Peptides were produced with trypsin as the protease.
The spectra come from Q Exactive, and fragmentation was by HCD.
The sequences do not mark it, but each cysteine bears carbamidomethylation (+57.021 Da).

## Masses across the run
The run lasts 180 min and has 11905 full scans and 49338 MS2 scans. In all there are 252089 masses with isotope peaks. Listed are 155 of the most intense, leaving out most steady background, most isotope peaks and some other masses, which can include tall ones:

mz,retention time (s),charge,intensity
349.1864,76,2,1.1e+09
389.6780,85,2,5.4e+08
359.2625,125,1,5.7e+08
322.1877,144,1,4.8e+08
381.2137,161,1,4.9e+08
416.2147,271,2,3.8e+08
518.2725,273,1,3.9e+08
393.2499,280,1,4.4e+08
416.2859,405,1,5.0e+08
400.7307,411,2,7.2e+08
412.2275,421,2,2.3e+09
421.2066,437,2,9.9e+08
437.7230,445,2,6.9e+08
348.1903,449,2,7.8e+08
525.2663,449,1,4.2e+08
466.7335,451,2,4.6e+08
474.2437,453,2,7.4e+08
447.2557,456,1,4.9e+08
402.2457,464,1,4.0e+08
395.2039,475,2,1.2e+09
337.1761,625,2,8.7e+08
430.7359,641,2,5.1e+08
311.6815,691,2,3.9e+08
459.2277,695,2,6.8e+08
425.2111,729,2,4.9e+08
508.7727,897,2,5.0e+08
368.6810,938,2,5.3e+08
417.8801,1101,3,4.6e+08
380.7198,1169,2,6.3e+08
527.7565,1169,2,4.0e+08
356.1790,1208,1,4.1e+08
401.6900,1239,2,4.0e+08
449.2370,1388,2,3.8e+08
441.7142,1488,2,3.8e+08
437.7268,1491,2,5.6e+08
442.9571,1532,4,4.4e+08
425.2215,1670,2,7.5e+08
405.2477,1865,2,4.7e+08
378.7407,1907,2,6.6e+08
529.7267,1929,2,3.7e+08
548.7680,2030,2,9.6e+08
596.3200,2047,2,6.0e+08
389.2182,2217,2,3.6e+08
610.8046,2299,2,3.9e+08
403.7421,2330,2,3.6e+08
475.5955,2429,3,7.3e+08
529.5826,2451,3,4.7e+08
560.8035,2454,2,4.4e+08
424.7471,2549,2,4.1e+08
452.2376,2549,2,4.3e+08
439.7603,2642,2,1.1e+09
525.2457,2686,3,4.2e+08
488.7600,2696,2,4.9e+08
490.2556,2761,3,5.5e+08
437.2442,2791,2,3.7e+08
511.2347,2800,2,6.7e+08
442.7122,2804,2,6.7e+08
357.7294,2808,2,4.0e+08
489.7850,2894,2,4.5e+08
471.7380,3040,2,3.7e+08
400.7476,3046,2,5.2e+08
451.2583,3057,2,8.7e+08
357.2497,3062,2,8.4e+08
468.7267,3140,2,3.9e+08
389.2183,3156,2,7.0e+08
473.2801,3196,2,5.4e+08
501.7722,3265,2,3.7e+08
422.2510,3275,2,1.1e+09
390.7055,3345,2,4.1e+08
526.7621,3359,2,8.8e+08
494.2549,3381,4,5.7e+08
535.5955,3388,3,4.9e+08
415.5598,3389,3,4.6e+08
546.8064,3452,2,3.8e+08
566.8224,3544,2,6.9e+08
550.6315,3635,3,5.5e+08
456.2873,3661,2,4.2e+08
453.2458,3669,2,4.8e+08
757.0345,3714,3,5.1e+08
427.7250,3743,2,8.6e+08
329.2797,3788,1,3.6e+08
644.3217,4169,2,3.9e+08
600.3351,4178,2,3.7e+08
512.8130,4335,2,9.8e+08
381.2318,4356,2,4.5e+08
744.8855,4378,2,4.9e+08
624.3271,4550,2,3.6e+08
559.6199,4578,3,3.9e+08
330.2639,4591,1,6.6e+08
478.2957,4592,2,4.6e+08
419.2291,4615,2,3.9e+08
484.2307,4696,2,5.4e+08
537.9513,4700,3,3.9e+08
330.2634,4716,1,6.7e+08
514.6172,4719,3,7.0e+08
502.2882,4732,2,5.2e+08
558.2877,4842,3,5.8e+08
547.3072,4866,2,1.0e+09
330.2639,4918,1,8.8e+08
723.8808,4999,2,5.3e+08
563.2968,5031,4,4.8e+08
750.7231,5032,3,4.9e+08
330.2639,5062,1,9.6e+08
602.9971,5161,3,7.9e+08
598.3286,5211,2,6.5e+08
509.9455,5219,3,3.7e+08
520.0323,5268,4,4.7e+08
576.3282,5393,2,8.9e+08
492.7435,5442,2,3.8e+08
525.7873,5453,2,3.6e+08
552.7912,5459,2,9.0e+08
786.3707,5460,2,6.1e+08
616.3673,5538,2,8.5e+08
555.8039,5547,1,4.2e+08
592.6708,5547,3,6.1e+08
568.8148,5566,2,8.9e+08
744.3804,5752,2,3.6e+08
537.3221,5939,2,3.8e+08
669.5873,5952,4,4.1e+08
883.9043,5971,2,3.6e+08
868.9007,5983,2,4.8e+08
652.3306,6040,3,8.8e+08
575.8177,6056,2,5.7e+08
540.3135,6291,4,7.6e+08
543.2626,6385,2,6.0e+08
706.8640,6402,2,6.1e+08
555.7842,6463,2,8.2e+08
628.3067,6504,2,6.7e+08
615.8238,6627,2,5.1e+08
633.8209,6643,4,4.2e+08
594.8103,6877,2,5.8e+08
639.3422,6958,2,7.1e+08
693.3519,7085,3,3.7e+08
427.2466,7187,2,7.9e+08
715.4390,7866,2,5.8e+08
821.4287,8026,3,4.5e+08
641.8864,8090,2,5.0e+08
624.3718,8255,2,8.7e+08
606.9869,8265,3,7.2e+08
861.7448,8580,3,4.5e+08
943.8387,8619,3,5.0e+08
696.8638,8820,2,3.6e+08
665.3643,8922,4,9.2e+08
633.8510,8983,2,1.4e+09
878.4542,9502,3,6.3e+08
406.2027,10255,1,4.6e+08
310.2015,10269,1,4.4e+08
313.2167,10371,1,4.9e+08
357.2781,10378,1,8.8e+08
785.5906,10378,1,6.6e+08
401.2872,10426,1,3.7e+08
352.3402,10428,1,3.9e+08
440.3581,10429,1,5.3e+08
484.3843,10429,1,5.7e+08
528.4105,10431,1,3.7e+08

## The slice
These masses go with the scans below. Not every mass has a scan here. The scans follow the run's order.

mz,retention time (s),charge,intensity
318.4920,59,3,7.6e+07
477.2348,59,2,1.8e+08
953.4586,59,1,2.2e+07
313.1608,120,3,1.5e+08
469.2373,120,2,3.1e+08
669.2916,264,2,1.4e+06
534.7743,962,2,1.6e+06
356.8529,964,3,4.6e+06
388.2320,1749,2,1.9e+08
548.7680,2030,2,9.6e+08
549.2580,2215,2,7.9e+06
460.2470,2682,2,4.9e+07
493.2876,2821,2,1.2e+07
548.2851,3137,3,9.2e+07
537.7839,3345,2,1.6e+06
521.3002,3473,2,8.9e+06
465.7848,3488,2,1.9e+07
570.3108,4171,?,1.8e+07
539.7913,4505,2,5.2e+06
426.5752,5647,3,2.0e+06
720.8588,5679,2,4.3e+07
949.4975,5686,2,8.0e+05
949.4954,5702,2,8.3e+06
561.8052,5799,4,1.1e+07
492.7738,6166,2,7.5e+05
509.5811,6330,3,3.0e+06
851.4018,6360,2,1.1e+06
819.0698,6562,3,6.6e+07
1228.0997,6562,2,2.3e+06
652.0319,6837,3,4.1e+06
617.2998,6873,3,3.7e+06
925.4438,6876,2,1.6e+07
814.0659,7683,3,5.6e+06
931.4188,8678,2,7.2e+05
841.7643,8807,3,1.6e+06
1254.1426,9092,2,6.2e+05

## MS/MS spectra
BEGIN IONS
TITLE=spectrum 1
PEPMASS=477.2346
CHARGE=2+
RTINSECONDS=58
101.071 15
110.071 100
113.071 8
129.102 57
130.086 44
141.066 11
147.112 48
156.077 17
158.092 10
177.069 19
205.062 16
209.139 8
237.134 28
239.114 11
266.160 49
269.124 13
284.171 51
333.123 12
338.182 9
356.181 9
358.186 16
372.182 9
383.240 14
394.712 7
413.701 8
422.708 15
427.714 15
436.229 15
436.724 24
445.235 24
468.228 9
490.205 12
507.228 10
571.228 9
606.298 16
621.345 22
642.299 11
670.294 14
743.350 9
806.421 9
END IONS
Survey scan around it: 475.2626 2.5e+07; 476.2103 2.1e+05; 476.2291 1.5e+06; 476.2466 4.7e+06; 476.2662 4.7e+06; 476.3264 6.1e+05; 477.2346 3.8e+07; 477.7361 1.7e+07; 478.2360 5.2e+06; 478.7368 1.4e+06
Peptide: M[+15.9949]GQTHVHK - very high
Explained peaks:
mz,ion
110.07,imm. H
129.10,y1-18
284.17,y2
266.16,y2-18
147.11,y1
130.09,y1-17
237.13,HV internal
445.24,prec-64^2+
621.35,y5
177.07,a2
205.06,b2
606.30,b6-64
101.07,imm. Q
670.29,b6
383.24,y3
269.12,b3-64
333.12,b3
642.30,a6
141.07,b2-64
239.11,TH internal
507.23,b5-64
468.23,prec-18^2+
806.42,y7
338.18,THV internal
571.23,b5
209.14,HV-28 internal
394.71,y7-18^2+

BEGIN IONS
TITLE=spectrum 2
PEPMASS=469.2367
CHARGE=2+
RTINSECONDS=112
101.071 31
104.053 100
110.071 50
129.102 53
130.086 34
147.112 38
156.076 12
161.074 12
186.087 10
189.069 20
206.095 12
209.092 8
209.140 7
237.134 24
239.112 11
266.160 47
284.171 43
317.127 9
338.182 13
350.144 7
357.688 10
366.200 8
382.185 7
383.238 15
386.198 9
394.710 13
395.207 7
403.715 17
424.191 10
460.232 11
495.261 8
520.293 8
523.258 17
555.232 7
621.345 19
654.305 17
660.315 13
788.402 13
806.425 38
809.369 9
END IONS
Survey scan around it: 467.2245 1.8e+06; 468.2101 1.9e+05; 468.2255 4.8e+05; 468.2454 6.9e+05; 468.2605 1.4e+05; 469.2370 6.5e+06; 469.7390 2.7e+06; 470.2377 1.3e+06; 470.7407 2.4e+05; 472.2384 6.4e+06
Compared with scan 1, the neutral mass is about 16.00 Da lighter. Recurring here: that scan's y1, y2, y3, y5 and y7. Shifted by that mass: scan 1's b2 to 189.07, b3 to 317.13, b5 to 555.23, b6 to 654.31.
Peptide: MGQTHVHK - very high
Explained peaks:
mz,ion
104.05,imm. M
129.10,y1-18
110.07,imm. H
266.16,y2-18
284.17,y2
806.43,y7
147.11,y1
130.09,y1-17
101.07,imm. Q
237.13,HV internal
189.07,b2
621.35,y5
654.31,b6
403.72,y7^2+
383.24,y3
394.71,y7-18^2+
338.18,THV internal
161.07,a2
460.23,prec-18^2+
239.11,TH internal
424.19,GQTH internal
186.09,GQ internal
317.13,b3
366.20,y6-18^2+
520.29,y4
209.14,HV-28 internal
395.21,y7-17^2+
555.23,b5

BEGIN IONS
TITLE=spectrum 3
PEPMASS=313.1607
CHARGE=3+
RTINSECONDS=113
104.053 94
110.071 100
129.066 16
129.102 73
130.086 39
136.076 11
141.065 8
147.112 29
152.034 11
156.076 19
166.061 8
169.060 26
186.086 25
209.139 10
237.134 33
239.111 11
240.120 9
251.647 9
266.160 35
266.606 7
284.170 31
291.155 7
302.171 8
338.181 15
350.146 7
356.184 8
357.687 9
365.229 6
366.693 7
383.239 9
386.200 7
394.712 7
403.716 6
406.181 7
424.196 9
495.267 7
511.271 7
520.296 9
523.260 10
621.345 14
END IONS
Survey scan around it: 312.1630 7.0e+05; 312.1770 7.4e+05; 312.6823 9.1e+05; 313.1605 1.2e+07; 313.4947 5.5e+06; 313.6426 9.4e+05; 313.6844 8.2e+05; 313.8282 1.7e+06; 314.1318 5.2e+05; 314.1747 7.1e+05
Same neutral mass as scan 2, at another charge and at about the same time. The peaks in common include scan 2's y1, y2, y3, y4, y5 and y7^2+.
Peptide: MGQTHVHK - very high
Explained peaks:
mz,ion
110.07,imm. H
104.05,imm. M
129.10,y1-18
130.09,y1-17
266.16,y2-18
237.13,HV internal
284.17,y2
147.11,y1
186.09,GQ internal
338.18,THV internal
621.35,y5
239.11,TH internal
209.14,HV-28 internal
383.24,y3
520.30,y4
302.17,y5-18^2+
394.71,y7-18^2+
366.69,y6-17^2+
403.72,y7^2+
365.23,y3-18

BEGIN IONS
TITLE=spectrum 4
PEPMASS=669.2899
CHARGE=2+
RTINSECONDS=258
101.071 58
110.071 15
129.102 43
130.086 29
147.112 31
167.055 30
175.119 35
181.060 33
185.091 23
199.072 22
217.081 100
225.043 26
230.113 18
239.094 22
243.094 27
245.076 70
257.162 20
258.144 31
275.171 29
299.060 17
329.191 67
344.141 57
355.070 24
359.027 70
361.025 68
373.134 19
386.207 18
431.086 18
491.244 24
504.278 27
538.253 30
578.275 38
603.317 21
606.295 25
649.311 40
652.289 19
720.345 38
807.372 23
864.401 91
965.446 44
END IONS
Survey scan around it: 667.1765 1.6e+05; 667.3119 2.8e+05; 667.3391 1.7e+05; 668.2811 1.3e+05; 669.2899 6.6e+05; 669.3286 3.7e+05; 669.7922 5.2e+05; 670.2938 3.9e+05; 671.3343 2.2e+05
Peptide: DEQTGSAASSEQK - very high
Explained peaks:
mz,ion
217.08,a2
864.40,y9
245.08,b2
101.07,imm. Q
965.45,y10
129.10,y1-18
649.31,y6
578.28,y5
720.35,y7
258.14,y2-17
147.11,y1
538.25,y11-18^2+
275.17,y2
130.09,y1-17
491.24,y4
807.37,y8
257.16,y2-18
373.13,b3
386.21,y3-18
230.11,QT internal

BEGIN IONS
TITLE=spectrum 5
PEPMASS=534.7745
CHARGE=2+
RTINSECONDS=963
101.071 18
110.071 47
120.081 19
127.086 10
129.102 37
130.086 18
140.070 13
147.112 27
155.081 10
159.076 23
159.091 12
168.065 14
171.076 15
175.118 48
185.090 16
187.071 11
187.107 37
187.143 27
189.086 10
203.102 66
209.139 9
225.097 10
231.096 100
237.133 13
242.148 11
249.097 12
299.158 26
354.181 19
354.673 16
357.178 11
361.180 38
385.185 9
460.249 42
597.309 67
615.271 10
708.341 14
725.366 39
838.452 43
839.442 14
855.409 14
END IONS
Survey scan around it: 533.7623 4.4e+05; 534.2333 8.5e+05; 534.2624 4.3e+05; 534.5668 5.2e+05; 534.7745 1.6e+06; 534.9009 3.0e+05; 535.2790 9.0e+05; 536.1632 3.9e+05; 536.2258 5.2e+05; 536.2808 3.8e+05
Peptide: TELQHVGER - very high
Explained peaks:
mz,ion
231.10,b2
597.31,y5
203.10,a2
175.12,y1
110.07,imm. H
838.45,y7
460.25,y4
725.37,y6
361.18,y3
299.16,y5^2+
159.08,GE-28 internal
354.18,y6-18^2+
101.07,imm. Q
354.67,y6-17^2+
708.34,y6-17
237.13,HV internal
242.15,LQ internal
187.07,GE internal
209.14,HV-28 internal

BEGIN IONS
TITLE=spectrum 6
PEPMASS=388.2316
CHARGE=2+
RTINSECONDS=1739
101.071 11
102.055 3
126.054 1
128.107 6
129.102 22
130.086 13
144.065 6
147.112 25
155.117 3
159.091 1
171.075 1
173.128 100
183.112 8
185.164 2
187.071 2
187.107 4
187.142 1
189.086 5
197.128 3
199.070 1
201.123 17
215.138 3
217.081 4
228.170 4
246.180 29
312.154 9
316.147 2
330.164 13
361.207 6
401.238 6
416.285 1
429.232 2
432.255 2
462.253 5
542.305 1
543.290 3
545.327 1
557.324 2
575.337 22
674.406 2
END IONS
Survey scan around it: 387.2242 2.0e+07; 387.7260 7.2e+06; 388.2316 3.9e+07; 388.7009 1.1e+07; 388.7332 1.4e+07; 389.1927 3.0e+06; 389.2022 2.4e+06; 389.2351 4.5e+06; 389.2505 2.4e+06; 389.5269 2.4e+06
Peptide: TVLTDVK - very high
Explained peaks:
mz,ion
173.13,a2
246.18,y2
147.11,y1
575.34,y5
129.10,y1-18
201.12,b2
330.16,LTD internal
130.09,y1-17
312.15,LTD-18 internal
183.11,b2-18
361.21,y3
462.25,y4
189.09,TD-28 internal
217.08,TD internal
228.17,y2-18
215.14,LT internal
197.13,LT-18 internal
557.32,y5-18
429.23,VLTD internal
316.15,TDV internal
674.41,y6
187.14,LT-28 internal
199.07,TD-18 internal

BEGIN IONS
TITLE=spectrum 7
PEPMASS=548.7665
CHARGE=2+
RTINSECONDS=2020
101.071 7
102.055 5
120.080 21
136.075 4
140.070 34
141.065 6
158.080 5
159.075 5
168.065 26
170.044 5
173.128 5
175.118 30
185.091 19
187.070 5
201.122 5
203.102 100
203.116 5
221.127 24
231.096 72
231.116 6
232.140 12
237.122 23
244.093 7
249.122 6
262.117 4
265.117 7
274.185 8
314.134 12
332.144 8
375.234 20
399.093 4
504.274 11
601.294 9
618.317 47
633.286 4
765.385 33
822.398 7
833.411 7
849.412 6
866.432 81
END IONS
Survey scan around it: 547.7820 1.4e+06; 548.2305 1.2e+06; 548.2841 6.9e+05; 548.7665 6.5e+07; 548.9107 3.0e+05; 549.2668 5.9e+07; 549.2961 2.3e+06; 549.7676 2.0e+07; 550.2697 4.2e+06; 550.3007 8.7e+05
Peptide: TETFNETVR - very high
Explained peaks:
mz,ion
203.10,a2
866.43,y7
231.10,b2
618.32,y5
765.39,y6
175.12,y1
221.13,TF-28 internal
120.08,imm. F
375.23,y3
314.13,b3-18
504.27,y4
601.29,y5-17
274.19,y2
332.14,b3
244.09,NE internal
249.12,TF internal
849.41,y7-17
201.12,TV internal
173.13,TV-28 internal
102.06,imm. E
262.12,FN internal

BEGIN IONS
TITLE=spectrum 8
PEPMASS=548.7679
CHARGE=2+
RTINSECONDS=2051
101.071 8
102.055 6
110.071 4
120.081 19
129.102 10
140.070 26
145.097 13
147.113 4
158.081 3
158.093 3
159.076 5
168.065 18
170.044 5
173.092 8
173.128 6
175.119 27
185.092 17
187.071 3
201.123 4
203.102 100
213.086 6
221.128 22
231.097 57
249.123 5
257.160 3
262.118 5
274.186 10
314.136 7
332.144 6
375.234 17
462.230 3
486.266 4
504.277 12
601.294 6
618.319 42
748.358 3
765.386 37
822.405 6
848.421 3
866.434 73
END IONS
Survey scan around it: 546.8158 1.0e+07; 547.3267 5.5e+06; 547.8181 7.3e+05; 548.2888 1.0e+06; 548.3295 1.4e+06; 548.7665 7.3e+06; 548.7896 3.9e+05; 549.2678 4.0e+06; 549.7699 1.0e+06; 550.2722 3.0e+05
Same precursor as scan 7. Recurring here: scan 7's b3, y1, y2, y3, y4, y5, y6 and y7.
Peptide: TETFNETVR - very high
Explained peaks:
mz,ion
203.10,a2
866.43,y7
231.10,b2
618.32,y5
765.39,y6
175.12,y1
221.13,TF-28 internal
120.08,imm. F
375.23,y3
504.28,y4
274.19,y2
314.14,b3-18
173.13,TV-28 internal
332.14,b3
102.06,imm. E
213.09,b2-18
601.29,y5-17
249.12,TF internal
262.12,FN internal
486.27,y4-18
201.12,TV internal
848.42,y7-18
257.16,y2-17
158.09,y1-17
748.36,y6-17

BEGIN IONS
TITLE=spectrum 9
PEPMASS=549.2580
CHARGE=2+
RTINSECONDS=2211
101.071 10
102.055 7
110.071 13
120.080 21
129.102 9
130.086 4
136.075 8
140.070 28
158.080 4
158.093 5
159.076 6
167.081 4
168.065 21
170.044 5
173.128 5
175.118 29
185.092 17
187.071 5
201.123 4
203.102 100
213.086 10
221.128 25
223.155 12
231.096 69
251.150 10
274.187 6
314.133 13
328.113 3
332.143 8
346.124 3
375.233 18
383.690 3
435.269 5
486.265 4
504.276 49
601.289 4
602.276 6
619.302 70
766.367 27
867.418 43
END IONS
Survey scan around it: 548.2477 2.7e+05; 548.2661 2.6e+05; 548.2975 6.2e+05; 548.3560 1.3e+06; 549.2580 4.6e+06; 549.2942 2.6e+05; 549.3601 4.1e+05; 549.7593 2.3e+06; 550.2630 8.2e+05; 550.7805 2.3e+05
Compared with scan 8, this peptide measures about 0.98 Da heavier. Recurring here: scan 8's b2, b3, y1, y2, y3 and y4. Shifted by that mass: that scan's y5 to 619.30, y6 to 766.37, y7 to 867.42.
Peptide: TETFN[+0.9840]ETVR - very high
Explained peaks:
mz,ion
203.10,a2
619.30,y5
231.10,b2
504.28,y4
867.42,y7
175.12,y1
766.37,y6
120.08,imm. F
375.23,y3
314.13,b3-18
213.09,b2-18
332.14,b3
102.06,imm. E
274.19,y2
602.28,y5-17
173.13,TV-28 internal
158.09,y1-17
601.29,y5-18
201.12,TV internal
486.27,y4-18
346.12,N[+0.9840]ET internal
383.69,y6^2+
328.11,N[+0.9840]ET-18 internal

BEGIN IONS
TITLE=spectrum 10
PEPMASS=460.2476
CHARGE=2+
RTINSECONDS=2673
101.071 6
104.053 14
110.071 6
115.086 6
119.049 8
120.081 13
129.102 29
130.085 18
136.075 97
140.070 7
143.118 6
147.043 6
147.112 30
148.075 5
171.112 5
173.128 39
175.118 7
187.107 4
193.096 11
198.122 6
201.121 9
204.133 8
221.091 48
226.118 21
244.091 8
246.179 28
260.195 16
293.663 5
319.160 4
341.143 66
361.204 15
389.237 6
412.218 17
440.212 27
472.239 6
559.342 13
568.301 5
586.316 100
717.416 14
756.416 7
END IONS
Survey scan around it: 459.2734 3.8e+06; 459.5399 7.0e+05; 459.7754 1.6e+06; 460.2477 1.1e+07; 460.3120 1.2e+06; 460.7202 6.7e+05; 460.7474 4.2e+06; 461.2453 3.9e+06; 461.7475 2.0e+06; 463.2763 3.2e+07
Peptide: YGIPQDVK - high
Explained peaks:
mz,ion
586.32,y5
136.08,imm. Y
341.14,PQD internal
221.09,b2
147.11,y1
129.10,y1-18
246.18,y2
440.21,PQDV internal
226.12,PQ internal
130.09,y1-17
361.20,y3
193.10,a2
244.09,QD internal
756.42,y7
101.07,imm. Q
472.24,y4-17
143.12,GI-28 internal
198.12,PQ-28 internal
293.66,y5^2+
171.11,GI internal
568.30,y5-18

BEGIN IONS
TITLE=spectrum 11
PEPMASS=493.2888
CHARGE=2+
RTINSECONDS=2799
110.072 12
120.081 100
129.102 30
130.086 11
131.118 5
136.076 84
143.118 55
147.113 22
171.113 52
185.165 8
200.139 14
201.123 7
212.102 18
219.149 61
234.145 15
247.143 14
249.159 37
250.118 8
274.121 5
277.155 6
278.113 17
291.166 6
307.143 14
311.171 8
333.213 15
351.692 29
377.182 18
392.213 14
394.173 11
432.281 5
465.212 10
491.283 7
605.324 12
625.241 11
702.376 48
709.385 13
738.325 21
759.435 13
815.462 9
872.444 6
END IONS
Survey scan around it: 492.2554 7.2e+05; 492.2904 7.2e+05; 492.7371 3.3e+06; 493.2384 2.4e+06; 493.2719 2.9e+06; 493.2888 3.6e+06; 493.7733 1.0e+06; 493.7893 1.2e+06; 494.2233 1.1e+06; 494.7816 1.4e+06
Peptide: AVLPNVTGSK - very high
Explained peaks:
mz,ion
143.12,a2
171.11,b2
702.38,y7
129.10,y1-18
351.69,y7^2+
147.11,y1
234.15,y2
392.21,y4
605.32,y6
130.09,y1-17
815.46,y8
311.17,PNV internal
491.28,y5
291.17,y3
Likely also present: FVLCASCK (2+, m/z 492.74): b2 247.14, y2 307.14, y3 394.17, y4 465.21, y5 625.24, y6 738.33

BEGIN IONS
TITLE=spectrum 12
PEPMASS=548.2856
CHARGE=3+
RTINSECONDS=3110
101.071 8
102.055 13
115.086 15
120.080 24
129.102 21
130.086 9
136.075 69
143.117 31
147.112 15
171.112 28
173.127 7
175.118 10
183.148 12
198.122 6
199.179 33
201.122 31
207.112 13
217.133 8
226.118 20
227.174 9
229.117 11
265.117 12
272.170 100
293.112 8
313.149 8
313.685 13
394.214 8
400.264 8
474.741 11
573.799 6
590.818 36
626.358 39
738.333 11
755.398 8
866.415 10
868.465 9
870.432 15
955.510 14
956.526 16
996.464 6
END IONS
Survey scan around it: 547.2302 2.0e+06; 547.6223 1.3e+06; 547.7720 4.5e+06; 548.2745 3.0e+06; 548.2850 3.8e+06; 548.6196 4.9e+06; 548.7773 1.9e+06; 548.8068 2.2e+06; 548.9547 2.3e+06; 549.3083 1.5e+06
Peptide: VAYEPQSLEPEKPR - very high
Explained peaks:
mz,ion
272.17,y2
136.08,imm. Y
626.36,y5
590.82,y10^2+
201.12,SL internal
143.12,a2
171.11,b2
226.12,PQ internal
870.43,b8-18
955.51,y8
102.06,imm. E
313.69,y5^2+
265.12,YE-28 internal
175.12,y1
313.15,PQS internal
101.07,imm. Q
755.40,y6
293.11,YE internal
400.26,y3
173.13,SL-28 internal
198.12,PQ-28 internal

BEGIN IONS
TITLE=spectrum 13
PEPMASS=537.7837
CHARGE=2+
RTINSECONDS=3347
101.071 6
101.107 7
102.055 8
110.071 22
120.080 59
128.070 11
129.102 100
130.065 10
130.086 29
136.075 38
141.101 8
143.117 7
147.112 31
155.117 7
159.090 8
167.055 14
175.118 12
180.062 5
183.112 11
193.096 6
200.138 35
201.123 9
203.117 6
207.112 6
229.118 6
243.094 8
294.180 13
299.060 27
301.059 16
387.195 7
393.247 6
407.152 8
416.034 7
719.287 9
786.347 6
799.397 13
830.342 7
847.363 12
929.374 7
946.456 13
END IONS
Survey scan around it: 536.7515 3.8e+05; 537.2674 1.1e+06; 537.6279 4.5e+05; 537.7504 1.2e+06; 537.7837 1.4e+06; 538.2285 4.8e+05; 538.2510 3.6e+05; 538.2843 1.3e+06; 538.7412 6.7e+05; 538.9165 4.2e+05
Peptide: KFGGYEVFK - very high
Explained peaks:
mz,ion
129.10,y1-18
120.08,imm. F
136.08,imm. Y
147.11,y1
130.09,y1-17
799.40,y7
946.46,y8
294.18,y2
407.15,GGYE internal
102.06,imm. E
101.11,a1
393.25,y3

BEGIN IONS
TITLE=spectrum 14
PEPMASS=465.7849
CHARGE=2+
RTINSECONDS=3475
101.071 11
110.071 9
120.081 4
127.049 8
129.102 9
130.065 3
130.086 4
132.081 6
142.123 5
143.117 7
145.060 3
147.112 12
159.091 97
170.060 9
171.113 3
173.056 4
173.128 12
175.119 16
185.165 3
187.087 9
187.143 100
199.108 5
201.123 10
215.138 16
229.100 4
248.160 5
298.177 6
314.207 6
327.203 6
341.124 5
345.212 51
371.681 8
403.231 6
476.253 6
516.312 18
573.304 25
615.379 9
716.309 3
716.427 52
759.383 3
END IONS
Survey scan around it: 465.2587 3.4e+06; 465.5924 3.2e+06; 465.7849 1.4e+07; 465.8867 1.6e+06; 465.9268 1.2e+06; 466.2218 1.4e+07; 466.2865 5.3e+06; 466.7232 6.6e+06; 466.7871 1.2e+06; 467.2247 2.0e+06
Peptide: TITVLVER - very high
Explained peaks:
mz,ion
187.14,a2
716.43,y6
516.31,y4
175.12,y1
215.14,b2
615.38,y5
403.23,y3
314.21,ITV internal
298.18,b3-18

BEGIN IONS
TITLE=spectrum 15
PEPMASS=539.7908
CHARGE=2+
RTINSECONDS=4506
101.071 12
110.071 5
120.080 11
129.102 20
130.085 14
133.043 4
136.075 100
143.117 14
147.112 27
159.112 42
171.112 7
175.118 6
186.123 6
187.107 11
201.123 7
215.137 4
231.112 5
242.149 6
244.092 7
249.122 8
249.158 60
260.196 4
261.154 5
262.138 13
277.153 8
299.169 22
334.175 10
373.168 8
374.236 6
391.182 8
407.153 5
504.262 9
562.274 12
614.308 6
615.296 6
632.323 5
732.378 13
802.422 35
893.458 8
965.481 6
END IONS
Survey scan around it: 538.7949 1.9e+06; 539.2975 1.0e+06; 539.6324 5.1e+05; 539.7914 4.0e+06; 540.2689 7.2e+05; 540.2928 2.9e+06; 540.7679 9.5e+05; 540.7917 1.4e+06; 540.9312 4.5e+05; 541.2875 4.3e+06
Peptide: LYGIQIEDK - very high
Explained peaks:
mz,ion
136.08,imm. Y
249.16,a2
802.42,y7
147.11,y1
299.17,GIQ internal
129.10,y1-18
130.09,y1-17
143.12,GI-28 internal
262.14,y2
101.07,imm. Q
334.18,b3
504.26,y4
391.18,y3
373.17,y3-18
277.15,b2
171.11,GI internal
614.31,y5-18
615.30,y5-17
965.48,y8
242.15,IQ internal
632.32,y5

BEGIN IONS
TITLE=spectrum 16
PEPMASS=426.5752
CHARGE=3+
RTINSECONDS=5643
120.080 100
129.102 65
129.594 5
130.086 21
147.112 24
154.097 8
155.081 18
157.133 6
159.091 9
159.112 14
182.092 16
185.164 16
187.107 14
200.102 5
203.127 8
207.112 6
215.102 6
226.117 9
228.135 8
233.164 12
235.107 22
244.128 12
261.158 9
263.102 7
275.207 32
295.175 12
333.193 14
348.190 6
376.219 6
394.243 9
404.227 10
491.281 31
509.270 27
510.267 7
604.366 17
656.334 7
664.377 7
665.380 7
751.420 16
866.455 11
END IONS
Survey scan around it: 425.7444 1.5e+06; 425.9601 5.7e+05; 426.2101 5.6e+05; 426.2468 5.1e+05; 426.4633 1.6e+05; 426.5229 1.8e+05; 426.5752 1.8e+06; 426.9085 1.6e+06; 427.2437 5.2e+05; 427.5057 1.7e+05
Peptide: QALVDFLTDKK - very high
Explained peaks:
mz,ion
120.08,imm. F
129.10,y1-18
275.21,y2
491.28,y4
509.27,b5-18
147.11,y1
235.11,DF-28 internal
130.09,y1-17
604.37,y5
182.09,b2-18
187.11,y3-17^2+
233.16,FL-28 internal
295.18,b3-18
244.13,DK internal
866.46,y7
261.16,FL internal
394.24,b4-18
263.10,DF internal
656.33,b6-18
376.22,y6^2+
215.10,VD internal
200.10,b2
129.59,y2-17^2+

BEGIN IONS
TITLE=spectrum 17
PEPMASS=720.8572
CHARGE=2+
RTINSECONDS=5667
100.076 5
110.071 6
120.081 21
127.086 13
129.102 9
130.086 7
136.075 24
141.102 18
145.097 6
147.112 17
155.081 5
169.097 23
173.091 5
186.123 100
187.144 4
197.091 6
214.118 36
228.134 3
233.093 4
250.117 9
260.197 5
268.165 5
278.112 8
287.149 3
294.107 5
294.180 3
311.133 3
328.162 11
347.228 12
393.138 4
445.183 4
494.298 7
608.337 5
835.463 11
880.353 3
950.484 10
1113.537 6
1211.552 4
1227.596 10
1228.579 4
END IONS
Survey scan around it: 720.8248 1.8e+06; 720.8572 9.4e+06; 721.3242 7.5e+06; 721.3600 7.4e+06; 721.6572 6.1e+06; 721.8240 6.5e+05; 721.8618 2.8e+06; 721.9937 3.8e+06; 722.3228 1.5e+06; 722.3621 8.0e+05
Peptide: NVNYDLNNFSIK - very high
Explained peaks:
mz,ion
186.12,a2
214.12,b2
136.08,imm. Y
120.08,imm. F
147.11,y1
347.23,y3
328.16,b3
835.46,y7
1227.60,y10
950.48,y8
129.10,y1-18
250.12,NY-28 internal
278.11,NY internal
130.09,y1-17
494.30,y4
197.09,b2-17
260.20,y2
608.34,y5
393.14,NYD internal
228.13,LN internal
311.13,b3-17

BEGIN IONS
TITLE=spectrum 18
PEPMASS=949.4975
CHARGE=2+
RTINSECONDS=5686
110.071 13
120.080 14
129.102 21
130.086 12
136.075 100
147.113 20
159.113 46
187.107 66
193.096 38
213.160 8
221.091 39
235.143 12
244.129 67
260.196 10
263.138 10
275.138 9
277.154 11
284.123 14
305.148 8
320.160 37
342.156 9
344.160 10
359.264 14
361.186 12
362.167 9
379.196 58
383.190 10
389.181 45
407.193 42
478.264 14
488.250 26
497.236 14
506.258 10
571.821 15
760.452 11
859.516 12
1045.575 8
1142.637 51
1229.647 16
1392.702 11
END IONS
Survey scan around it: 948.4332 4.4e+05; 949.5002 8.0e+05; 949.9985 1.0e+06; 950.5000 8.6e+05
Peptide: SVGYVYSPGEVNSTVVLK - very high
Explained peaks:
mz,ion
136.08,imm. Y
244.13,b3
187.11,b2
379.20,a4
1142.64,y11
159.11,a2
389.18,b4-18
407.19,b4
221.09,GY internal
193.10,GY-28 internal
320.16,VGY internal
488.25,b5-18
129.10,y1-18
147.11,y1
571.82,y11^2+
359.26,y3
497.24,PGEVN internal
478.26,a5
284.12,PGE internal
859.52,y8
130.09,y1-17
235.14,YV-28 internal
760.45,y7
263.14,YV internal
506.26,b5
260.20,y2
383.19,PGEV internal
1045.58,y10
213.16,VL internal

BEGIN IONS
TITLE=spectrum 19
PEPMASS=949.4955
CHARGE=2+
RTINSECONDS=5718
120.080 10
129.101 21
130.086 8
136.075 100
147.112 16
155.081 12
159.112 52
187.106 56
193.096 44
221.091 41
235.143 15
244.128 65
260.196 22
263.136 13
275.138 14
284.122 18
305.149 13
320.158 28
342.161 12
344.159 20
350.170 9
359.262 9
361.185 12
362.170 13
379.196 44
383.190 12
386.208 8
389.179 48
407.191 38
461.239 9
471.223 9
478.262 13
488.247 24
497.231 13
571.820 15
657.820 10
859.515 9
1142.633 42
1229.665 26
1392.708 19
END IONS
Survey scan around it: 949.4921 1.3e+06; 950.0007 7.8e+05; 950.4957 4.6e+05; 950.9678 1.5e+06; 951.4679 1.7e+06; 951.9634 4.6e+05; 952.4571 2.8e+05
The same precursor as scan 18. Shared peaks include scan 18's b3, b4, y1, y2, y3, y8, y11 and y11^2+.
Peptide: SVGYVYSPGEVNSTVVLK - very high
Explained peaks:
mz,ion
136.08,imm. Y
244.13,b3
187.11,b2
159.11,a2
389.18,b4-18
193.10,GY-28 internal
379.20,a4
1142.63,y11
221.09,GY internal
407.19,b4
320.16,VGY internal
1229.67,y12
488.25,b5-18
260.20,y2
129.10,y1-18
284.12,PGE internal
147.11,y1
571.82,y11^2+
235.14,YV-28 internal
497.23,PGEVN internal
263.14,YV internal
383.19,PGEV internal
155.08,PG internal
359.26,y3
350.17,VYS internal
859.52,y8
130.09,y1-17

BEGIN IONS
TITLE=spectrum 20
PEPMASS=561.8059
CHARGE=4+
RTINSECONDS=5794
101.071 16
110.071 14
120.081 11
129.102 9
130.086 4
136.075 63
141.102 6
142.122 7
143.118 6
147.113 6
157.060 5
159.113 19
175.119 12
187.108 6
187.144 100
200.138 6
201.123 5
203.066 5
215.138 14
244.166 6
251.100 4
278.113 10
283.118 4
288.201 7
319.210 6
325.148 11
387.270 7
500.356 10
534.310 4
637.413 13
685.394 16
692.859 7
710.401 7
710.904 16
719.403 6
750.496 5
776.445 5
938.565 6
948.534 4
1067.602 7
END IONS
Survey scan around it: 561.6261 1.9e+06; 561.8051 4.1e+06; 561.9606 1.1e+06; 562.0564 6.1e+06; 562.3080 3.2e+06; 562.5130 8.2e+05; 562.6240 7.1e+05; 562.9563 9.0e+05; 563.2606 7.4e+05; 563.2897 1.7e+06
Peptide: unidentified

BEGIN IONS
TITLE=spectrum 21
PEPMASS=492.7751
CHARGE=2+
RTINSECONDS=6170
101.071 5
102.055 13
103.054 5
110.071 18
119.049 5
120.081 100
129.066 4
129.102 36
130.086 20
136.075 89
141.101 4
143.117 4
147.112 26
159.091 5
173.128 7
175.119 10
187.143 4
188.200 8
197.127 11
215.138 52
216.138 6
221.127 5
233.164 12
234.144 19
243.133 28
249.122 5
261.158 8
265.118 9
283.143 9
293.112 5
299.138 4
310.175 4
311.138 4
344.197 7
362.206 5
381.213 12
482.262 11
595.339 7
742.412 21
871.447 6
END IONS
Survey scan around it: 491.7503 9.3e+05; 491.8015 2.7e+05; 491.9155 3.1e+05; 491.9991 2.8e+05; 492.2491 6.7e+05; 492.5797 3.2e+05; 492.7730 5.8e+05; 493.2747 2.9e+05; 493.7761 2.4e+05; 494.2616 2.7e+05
Peptide: LEFLTFSK - very high
Explained peaks:
mz,ion
120.08,imm. F
215.14,a2
129.10,y1-18
243.13,b2
147.11,y1
742.41,y6
130.09,y1-17
234.14,y2
102.06,imm. E
233.16,FL-28 internal
381.21,y3
482.26,y4
261.16,FL internal
595.34,y5
216.14,y2-18
871.45,y7
249.12,TF internal
221.13,TF-28 internal
362.21,a3

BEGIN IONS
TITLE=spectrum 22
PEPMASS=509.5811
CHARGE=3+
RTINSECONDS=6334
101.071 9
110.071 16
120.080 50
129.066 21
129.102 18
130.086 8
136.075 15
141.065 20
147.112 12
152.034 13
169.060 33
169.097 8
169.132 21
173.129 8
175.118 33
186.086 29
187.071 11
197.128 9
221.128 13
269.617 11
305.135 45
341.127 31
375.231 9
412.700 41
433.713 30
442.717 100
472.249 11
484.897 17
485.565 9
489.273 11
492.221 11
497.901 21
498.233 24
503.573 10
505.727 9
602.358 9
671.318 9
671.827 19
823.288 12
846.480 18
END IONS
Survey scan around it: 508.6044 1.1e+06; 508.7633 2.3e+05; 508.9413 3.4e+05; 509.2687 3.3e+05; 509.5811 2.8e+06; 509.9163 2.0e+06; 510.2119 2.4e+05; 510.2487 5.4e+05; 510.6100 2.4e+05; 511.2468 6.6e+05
Peptide: GQTLQDPFLNSLR with a calcium ion in place of two protons (+37.947 Da) (unlocalised) - high
Explained peaks:
mz,ion
120.08,imm. F
169.06,b2-17
175.12,y1
186.09,b2
846.48,y7
489.27,y4
472.25,y4-17
503.57,prec-18^3+
375.23,y3
671.32,y11^2+
101.07,imm. Q
602.36,y5

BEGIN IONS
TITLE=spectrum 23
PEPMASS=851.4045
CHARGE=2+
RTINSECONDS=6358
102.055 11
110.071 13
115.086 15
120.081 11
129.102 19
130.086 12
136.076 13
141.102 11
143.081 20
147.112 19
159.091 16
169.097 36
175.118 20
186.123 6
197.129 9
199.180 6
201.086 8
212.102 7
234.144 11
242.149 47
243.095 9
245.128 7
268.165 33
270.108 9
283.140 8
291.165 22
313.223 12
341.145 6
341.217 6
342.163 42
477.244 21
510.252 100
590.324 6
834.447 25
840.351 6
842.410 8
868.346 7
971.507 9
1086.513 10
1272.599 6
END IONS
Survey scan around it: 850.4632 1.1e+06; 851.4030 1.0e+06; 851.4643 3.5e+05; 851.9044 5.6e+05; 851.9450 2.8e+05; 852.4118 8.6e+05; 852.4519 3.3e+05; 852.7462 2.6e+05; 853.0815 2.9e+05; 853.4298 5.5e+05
Peptide: AAESAWDHPFLWGSK - very high
Explained peaks:
mz,ion
834.45,y7
291.17,y3
477.24,y4
143.08,b2
129.10,y1-18
147.11,y1
159.09,imm. W
115.09,a2
110.07,imm. H
130.09,y1-17
120.08,imm. F
234.14,y2
102.06,imm. E
971.51,y8
868.35,b8
1272.60,y10
590.32,y5
341.15,b4-18

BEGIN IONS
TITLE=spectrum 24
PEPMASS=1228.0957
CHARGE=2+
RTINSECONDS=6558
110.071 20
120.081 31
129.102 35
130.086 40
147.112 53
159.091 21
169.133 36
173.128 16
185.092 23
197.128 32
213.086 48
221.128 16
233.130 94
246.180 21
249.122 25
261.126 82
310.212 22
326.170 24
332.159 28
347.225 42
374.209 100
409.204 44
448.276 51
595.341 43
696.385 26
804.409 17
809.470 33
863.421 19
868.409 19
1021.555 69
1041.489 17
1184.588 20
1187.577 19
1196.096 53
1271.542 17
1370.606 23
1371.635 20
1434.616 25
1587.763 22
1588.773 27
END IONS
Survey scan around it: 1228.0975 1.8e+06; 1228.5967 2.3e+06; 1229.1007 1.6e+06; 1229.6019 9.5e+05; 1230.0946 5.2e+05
Peptide: M[+15.9949]IIWGNHSSTQYPDLTFTTVK - very high
Explained peaks:
mz,ion
374.21,b3
233.13,a2
261.13,b2
1021.56,y9
147.11,y1
1196.10,prec-64^2+
448.28,y4
213.09,PD internal
595.34,y5
347.23,y3
130.09,y1-17
129.10,y1-18
809.47,y7
197.13,b2-64
120.08,imm. F
1588.77,y14 M+1
696.39,y6
249.12,TF internal
326.17,PDL internal
185.09,PD-28 internal
310.21,b3-64
1587.76,y14
246.18,y2
159.09,imm. W
110.07,imm. H
868.41,b7
804.41,b7-64
1041.49,y18^2+
221.13,TF-28 internal

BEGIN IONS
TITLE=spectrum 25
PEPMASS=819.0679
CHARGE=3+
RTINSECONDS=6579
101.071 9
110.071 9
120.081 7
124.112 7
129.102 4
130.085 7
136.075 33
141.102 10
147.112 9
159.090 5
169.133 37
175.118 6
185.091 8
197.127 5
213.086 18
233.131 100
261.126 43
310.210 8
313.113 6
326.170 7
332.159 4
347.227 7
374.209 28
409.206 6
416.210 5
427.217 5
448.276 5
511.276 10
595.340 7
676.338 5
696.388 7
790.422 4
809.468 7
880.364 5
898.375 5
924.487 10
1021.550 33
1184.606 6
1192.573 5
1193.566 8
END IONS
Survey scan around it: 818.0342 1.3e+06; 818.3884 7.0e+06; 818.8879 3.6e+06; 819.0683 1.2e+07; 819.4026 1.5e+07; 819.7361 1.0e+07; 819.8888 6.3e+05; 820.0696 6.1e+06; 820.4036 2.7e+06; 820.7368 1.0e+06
The same neutral mass as scan 24, in a different charge state and at about the same time. Shared peaks include that scan's b3, y1, y3, y4, y5, y6, y7 and y9.
Peptide: M[+15.9949]IIWGNHSSTQYPDLTFTTVK - very high
Explained peaks:
mz,ion
233.13,a2
261.13,b2
1021.55,y9
136.08,imm. Y
374.21,b3
213.09,PD internal
511.28,y9^2+
924.49,y8
101.07,imm. Q
147.11,y1
110.07,imm. H
185.09,PD-28 internal
310.21,b3-64
326.17,PDL internal
696.39,y6
120.08,imm. F
595.34,y5
347.23,y3
130.09,y1-17
809.47,y7
1184.61,y10
197.13,b2-64
427.22,PDLT internal
159.09,imm. W
448.28,y4
129.10,y1-18

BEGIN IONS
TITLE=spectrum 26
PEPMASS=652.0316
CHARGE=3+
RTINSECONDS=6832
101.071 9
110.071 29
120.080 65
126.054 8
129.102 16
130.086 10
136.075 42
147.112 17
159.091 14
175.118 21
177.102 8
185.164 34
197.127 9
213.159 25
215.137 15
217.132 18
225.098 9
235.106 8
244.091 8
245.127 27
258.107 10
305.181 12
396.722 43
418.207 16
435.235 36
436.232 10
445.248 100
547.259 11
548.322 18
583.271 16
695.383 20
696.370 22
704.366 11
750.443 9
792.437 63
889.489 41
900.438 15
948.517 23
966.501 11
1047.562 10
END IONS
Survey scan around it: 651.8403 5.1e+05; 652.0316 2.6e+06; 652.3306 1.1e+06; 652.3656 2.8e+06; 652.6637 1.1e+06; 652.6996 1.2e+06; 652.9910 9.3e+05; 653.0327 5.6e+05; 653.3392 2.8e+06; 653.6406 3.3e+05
Peptide: GIRAHKEPEAQSEFLLK picked at isotope +1 - very low
Explained peaks:
mz,ion
445.25,b8^2+
120.08,imm. F
792.44,b7
396.72,b7^2+
889.49,b8
110.07,imm. H
948.52,y16^2+
147.11,y1
129.10,y1-18
130.09,y1-17
101.07,imm. Q

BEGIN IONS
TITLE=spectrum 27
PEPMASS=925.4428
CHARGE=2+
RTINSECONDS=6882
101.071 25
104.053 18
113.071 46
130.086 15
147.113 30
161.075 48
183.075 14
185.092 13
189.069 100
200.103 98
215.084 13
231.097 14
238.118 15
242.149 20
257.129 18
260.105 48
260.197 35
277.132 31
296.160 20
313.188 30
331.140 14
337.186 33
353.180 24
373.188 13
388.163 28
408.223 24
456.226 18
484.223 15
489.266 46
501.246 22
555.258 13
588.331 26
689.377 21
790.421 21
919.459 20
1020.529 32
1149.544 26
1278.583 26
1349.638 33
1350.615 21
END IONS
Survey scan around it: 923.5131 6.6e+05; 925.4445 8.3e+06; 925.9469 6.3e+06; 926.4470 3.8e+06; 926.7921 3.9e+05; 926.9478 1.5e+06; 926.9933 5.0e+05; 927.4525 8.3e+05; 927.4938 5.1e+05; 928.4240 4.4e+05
Peptide: GMAQLAEETETTVNDIK - very high
Explained peaks:
mz,ion
189.07,b2
200.10,AQ internal
161.08,a2
260.11,b3
489.27,y4
260.20,y2
1349.64,y12
1020.53,y9
313.19,AQL internal
147.11,y1
388.16,b4
1149.54,y10
588.33,y5
1278.58,y11
101.07,imm. Q
501.25,b5
790.42,y7
689.38,y6
242.15,QL internal
919.46,y8
104.05,imm. M
130.09,y1-17
484.22,b5-17
331.14,MAQ internal
231.10,ET internal
555.26,b6-17

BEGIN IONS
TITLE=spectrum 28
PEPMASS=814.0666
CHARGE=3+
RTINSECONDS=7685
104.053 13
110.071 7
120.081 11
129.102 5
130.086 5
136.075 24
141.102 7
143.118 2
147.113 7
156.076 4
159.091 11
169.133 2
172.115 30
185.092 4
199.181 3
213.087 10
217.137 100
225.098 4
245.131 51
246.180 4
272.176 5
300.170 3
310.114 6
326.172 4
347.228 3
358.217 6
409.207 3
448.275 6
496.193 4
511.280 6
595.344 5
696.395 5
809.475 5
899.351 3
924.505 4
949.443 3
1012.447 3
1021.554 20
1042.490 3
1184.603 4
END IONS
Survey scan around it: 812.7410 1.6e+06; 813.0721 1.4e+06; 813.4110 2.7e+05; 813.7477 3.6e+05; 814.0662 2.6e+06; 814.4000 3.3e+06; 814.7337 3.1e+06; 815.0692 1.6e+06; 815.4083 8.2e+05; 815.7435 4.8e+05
Peptide: MIIWGN[+0.9840]HSSTQYPDLTFTTVK - low; or MIIWGNHSSTQYPDLTFTTVK picked at isotope +1 - very low; or MIIWGNHSSTQ[+0.9840]YPDLTFTTVK - very low
Explained peaks for the first candidate:
mz,ion
217.14,a2
245.13,b2
136.08,imm. Y
1021.55,y9
104.05,imm. M
120.08,imm. F
159.09,imm. W
213.09,PD internal
110.07,imm. H
147.11,y1
358.22,b3
511.28,y9^2+
448.28,y4
310.11,GN[+0.9840]H internal
129.10,y1-18
696.40,y6
809.48,y7
595.34,y5
272.18,IW-28 internal
130.09,y1-17
246.18,y2
326.17,PDL internal
225.10,HS internal
496.19,WGN[+0.9840]H internal
185.09,PD-28 internal
924.51,y8
347.23,y3
300.17,IW internal

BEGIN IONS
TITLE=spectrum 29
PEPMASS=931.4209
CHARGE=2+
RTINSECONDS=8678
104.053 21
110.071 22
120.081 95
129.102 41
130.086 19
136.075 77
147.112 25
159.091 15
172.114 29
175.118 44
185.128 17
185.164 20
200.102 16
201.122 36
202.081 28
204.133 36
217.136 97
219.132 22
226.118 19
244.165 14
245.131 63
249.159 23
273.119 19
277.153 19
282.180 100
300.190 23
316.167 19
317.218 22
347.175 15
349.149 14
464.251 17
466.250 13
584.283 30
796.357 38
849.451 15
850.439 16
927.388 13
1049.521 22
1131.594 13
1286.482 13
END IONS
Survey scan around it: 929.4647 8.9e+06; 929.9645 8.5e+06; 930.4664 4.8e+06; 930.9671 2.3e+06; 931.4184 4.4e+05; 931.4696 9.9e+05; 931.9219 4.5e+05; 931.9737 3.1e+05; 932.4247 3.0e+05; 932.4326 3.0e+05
Peptide: LSVLYEDDMPDFFDR - very high
Explained peaks:
mz,ion
282.18,b3-18
120.08,imm. F
136.08,imm. Y
175.12,y1
796.36,y6
201.12,b2
584.28,y4
300.19,b3
249.16,LY-28 internal
104.05,imm. M
273.12,y2-17
277.15,LY internal
1286.48,y10

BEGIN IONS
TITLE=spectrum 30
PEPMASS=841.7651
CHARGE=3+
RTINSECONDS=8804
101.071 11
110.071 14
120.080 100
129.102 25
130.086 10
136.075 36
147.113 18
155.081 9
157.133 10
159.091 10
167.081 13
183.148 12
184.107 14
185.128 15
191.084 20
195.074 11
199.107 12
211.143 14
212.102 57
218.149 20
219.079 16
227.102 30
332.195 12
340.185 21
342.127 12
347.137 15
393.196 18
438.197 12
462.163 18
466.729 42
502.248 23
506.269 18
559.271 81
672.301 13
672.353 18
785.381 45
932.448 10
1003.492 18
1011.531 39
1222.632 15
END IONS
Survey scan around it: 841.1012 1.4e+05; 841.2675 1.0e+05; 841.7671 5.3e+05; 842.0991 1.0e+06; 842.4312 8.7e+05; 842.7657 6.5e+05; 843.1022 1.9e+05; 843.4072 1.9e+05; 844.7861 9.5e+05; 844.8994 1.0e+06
Peptide: M[+15.9949]AQDPIIFALANPNPEILPEDAK - very high
Explained peaks:
mz,ion
120.08,imm. F
559.27,y5
212.10,NP internal
785.38,b7
1011.53,y9
227.10,PE internal
129.10,y1-18
340.19,PEI internal
218.15,y2
191.08,a2
1003.49,b9
506.27,y9^2+
462.16,b4
147.11,y1
672.35,y6
219.08,b2
1222.63,y11
185.13,AL internal
347.14,b3
184.11,NP-28 internal
211.14,PI internal
672.30,b6
183.15,PI-28 internal
438.20,PNPE internal
199.11,PE-28 internal
342.13,PED internal
332.20,IFA internal
101.07,imm. Q
157.13,AL-28 internal
932.45,b8
130.09,y1-17
155.08,b2-64

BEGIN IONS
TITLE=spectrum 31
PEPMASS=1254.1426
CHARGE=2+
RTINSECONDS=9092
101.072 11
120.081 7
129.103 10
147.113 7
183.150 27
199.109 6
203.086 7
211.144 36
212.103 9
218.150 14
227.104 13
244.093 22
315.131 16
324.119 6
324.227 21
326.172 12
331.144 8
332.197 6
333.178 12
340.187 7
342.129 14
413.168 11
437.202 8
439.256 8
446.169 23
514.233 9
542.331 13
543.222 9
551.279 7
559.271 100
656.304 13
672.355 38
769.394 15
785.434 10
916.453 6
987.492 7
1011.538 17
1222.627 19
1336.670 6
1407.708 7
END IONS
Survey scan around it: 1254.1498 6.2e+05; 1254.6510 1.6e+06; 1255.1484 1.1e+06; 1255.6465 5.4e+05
Compared with scan 30, the neutral mass is about 16.00 Da lighter. Recurring here: scan 30's y1, y2, y5, y6, y9 and y11. Shifted by that mass: scan 30's b3 to 331.14, b4 to 446.17, b6 to 656.30, b7 to 769.39, b8 to 916.45.
Peptide: MAQDPIIFALANPNPEILPEDAK - very high
Explained peaks:
mz,ion
559.27,y5
672.36,y6
211.14,PI internal
183.15,PI-28 internal
446.17,b4
244.09,QD internal
324.23,PII internal
1222.63,y11
1011.54,y9
315.13,AQD internal
769.39,b7
218.15,y2
342.13,PED internal
227.10,PE internal
542.33,PIIFA internal
656.30,b6
326.17,DPI internal
333.18,y3
413.17,PEDA internal
101.07,imm. Q
785.43,y7
129.10,y1-18
212.10,NP internal
543.22,b5
439.26,DPII internal
331.14,b3
120.08,imm. F
987.49,b9
203.09,b2
147.11,y1
1407.71,y13
340.19,PEI internal
551.28,PNPEI internal
199.11,PE-28 internal
324.12,PED-18 internal
1336.67,y12
332.20,IFA internal
916.45,b8

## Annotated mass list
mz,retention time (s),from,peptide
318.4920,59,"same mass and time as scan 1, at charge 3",M[+15.9949]GQTHVHK
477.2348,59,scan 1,M[+15.9949]GQTHVHK
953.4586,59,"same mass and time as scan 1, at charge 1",M[+15.9949]GQTHVHK
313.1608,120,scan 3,MGQTHVHK
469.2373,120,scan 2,MGQTHVHK
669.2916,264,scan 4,DEQTGSAASSEQK
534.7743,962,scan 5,TELQHVGER
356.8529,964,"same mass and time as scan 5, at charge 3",TELQHVGER
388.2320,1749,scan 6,TVLTDVK
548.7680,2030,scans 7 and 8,TETFNETVR
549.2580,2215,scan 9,TETFN[+0.9840]ETVR
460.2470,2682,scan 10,YGIPQDVK
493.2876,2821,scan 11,AVLPNVTGSK
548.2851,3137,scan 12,VAYEPQSLEPEKPR
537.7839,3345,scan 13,KFGGYEVFK
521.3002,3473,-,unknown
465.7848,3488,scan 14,TITVLVER
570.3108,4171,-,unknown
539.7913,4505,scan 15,LYGIQIEDK
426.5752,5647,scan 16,QALVDFLTDKK
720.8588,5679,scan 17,NVNYDLNNFSIK
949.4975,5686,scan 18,SVGYVYSPGEVNSTVVLK
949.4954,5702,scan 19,SVGYVYSPGEVNSTVVLK
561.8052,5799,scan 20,unknown
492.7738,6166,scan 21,LEFLTFSK
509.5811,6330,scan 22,GQTLQDPFLNSLR + a calcium ion in place of two protons (+37.947 Da) (site open)
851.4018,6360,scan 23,AAESAWDHPFLWGSK
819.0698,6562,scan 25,M[+15.9949]IIWGNHSSTQYPDLTFTTVK
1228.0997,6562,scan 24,M[+15.9949]IIWGNHSSTQYPDLTFTTVK
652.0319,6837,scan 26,GIRAHKEPEAQSEFLLK picked at isotope +1 (only a guess)
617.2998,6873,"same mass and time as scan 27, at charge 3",GMAQLAEETETTVNDIK
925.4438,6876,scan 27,GMAQLAEETETTVNDIK
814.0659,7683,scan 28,MIIWGN[+0.9840]HSSTQYPDLTFTTVK (modification uncertain)
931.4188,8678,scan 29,LSVLYEDDMPDFFDR
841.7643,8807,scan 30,M[+15.9949]AQDPIIFALANPNPEILPEDAK
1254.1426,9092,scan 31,MAQDPIIFALANPNPEILPEDAK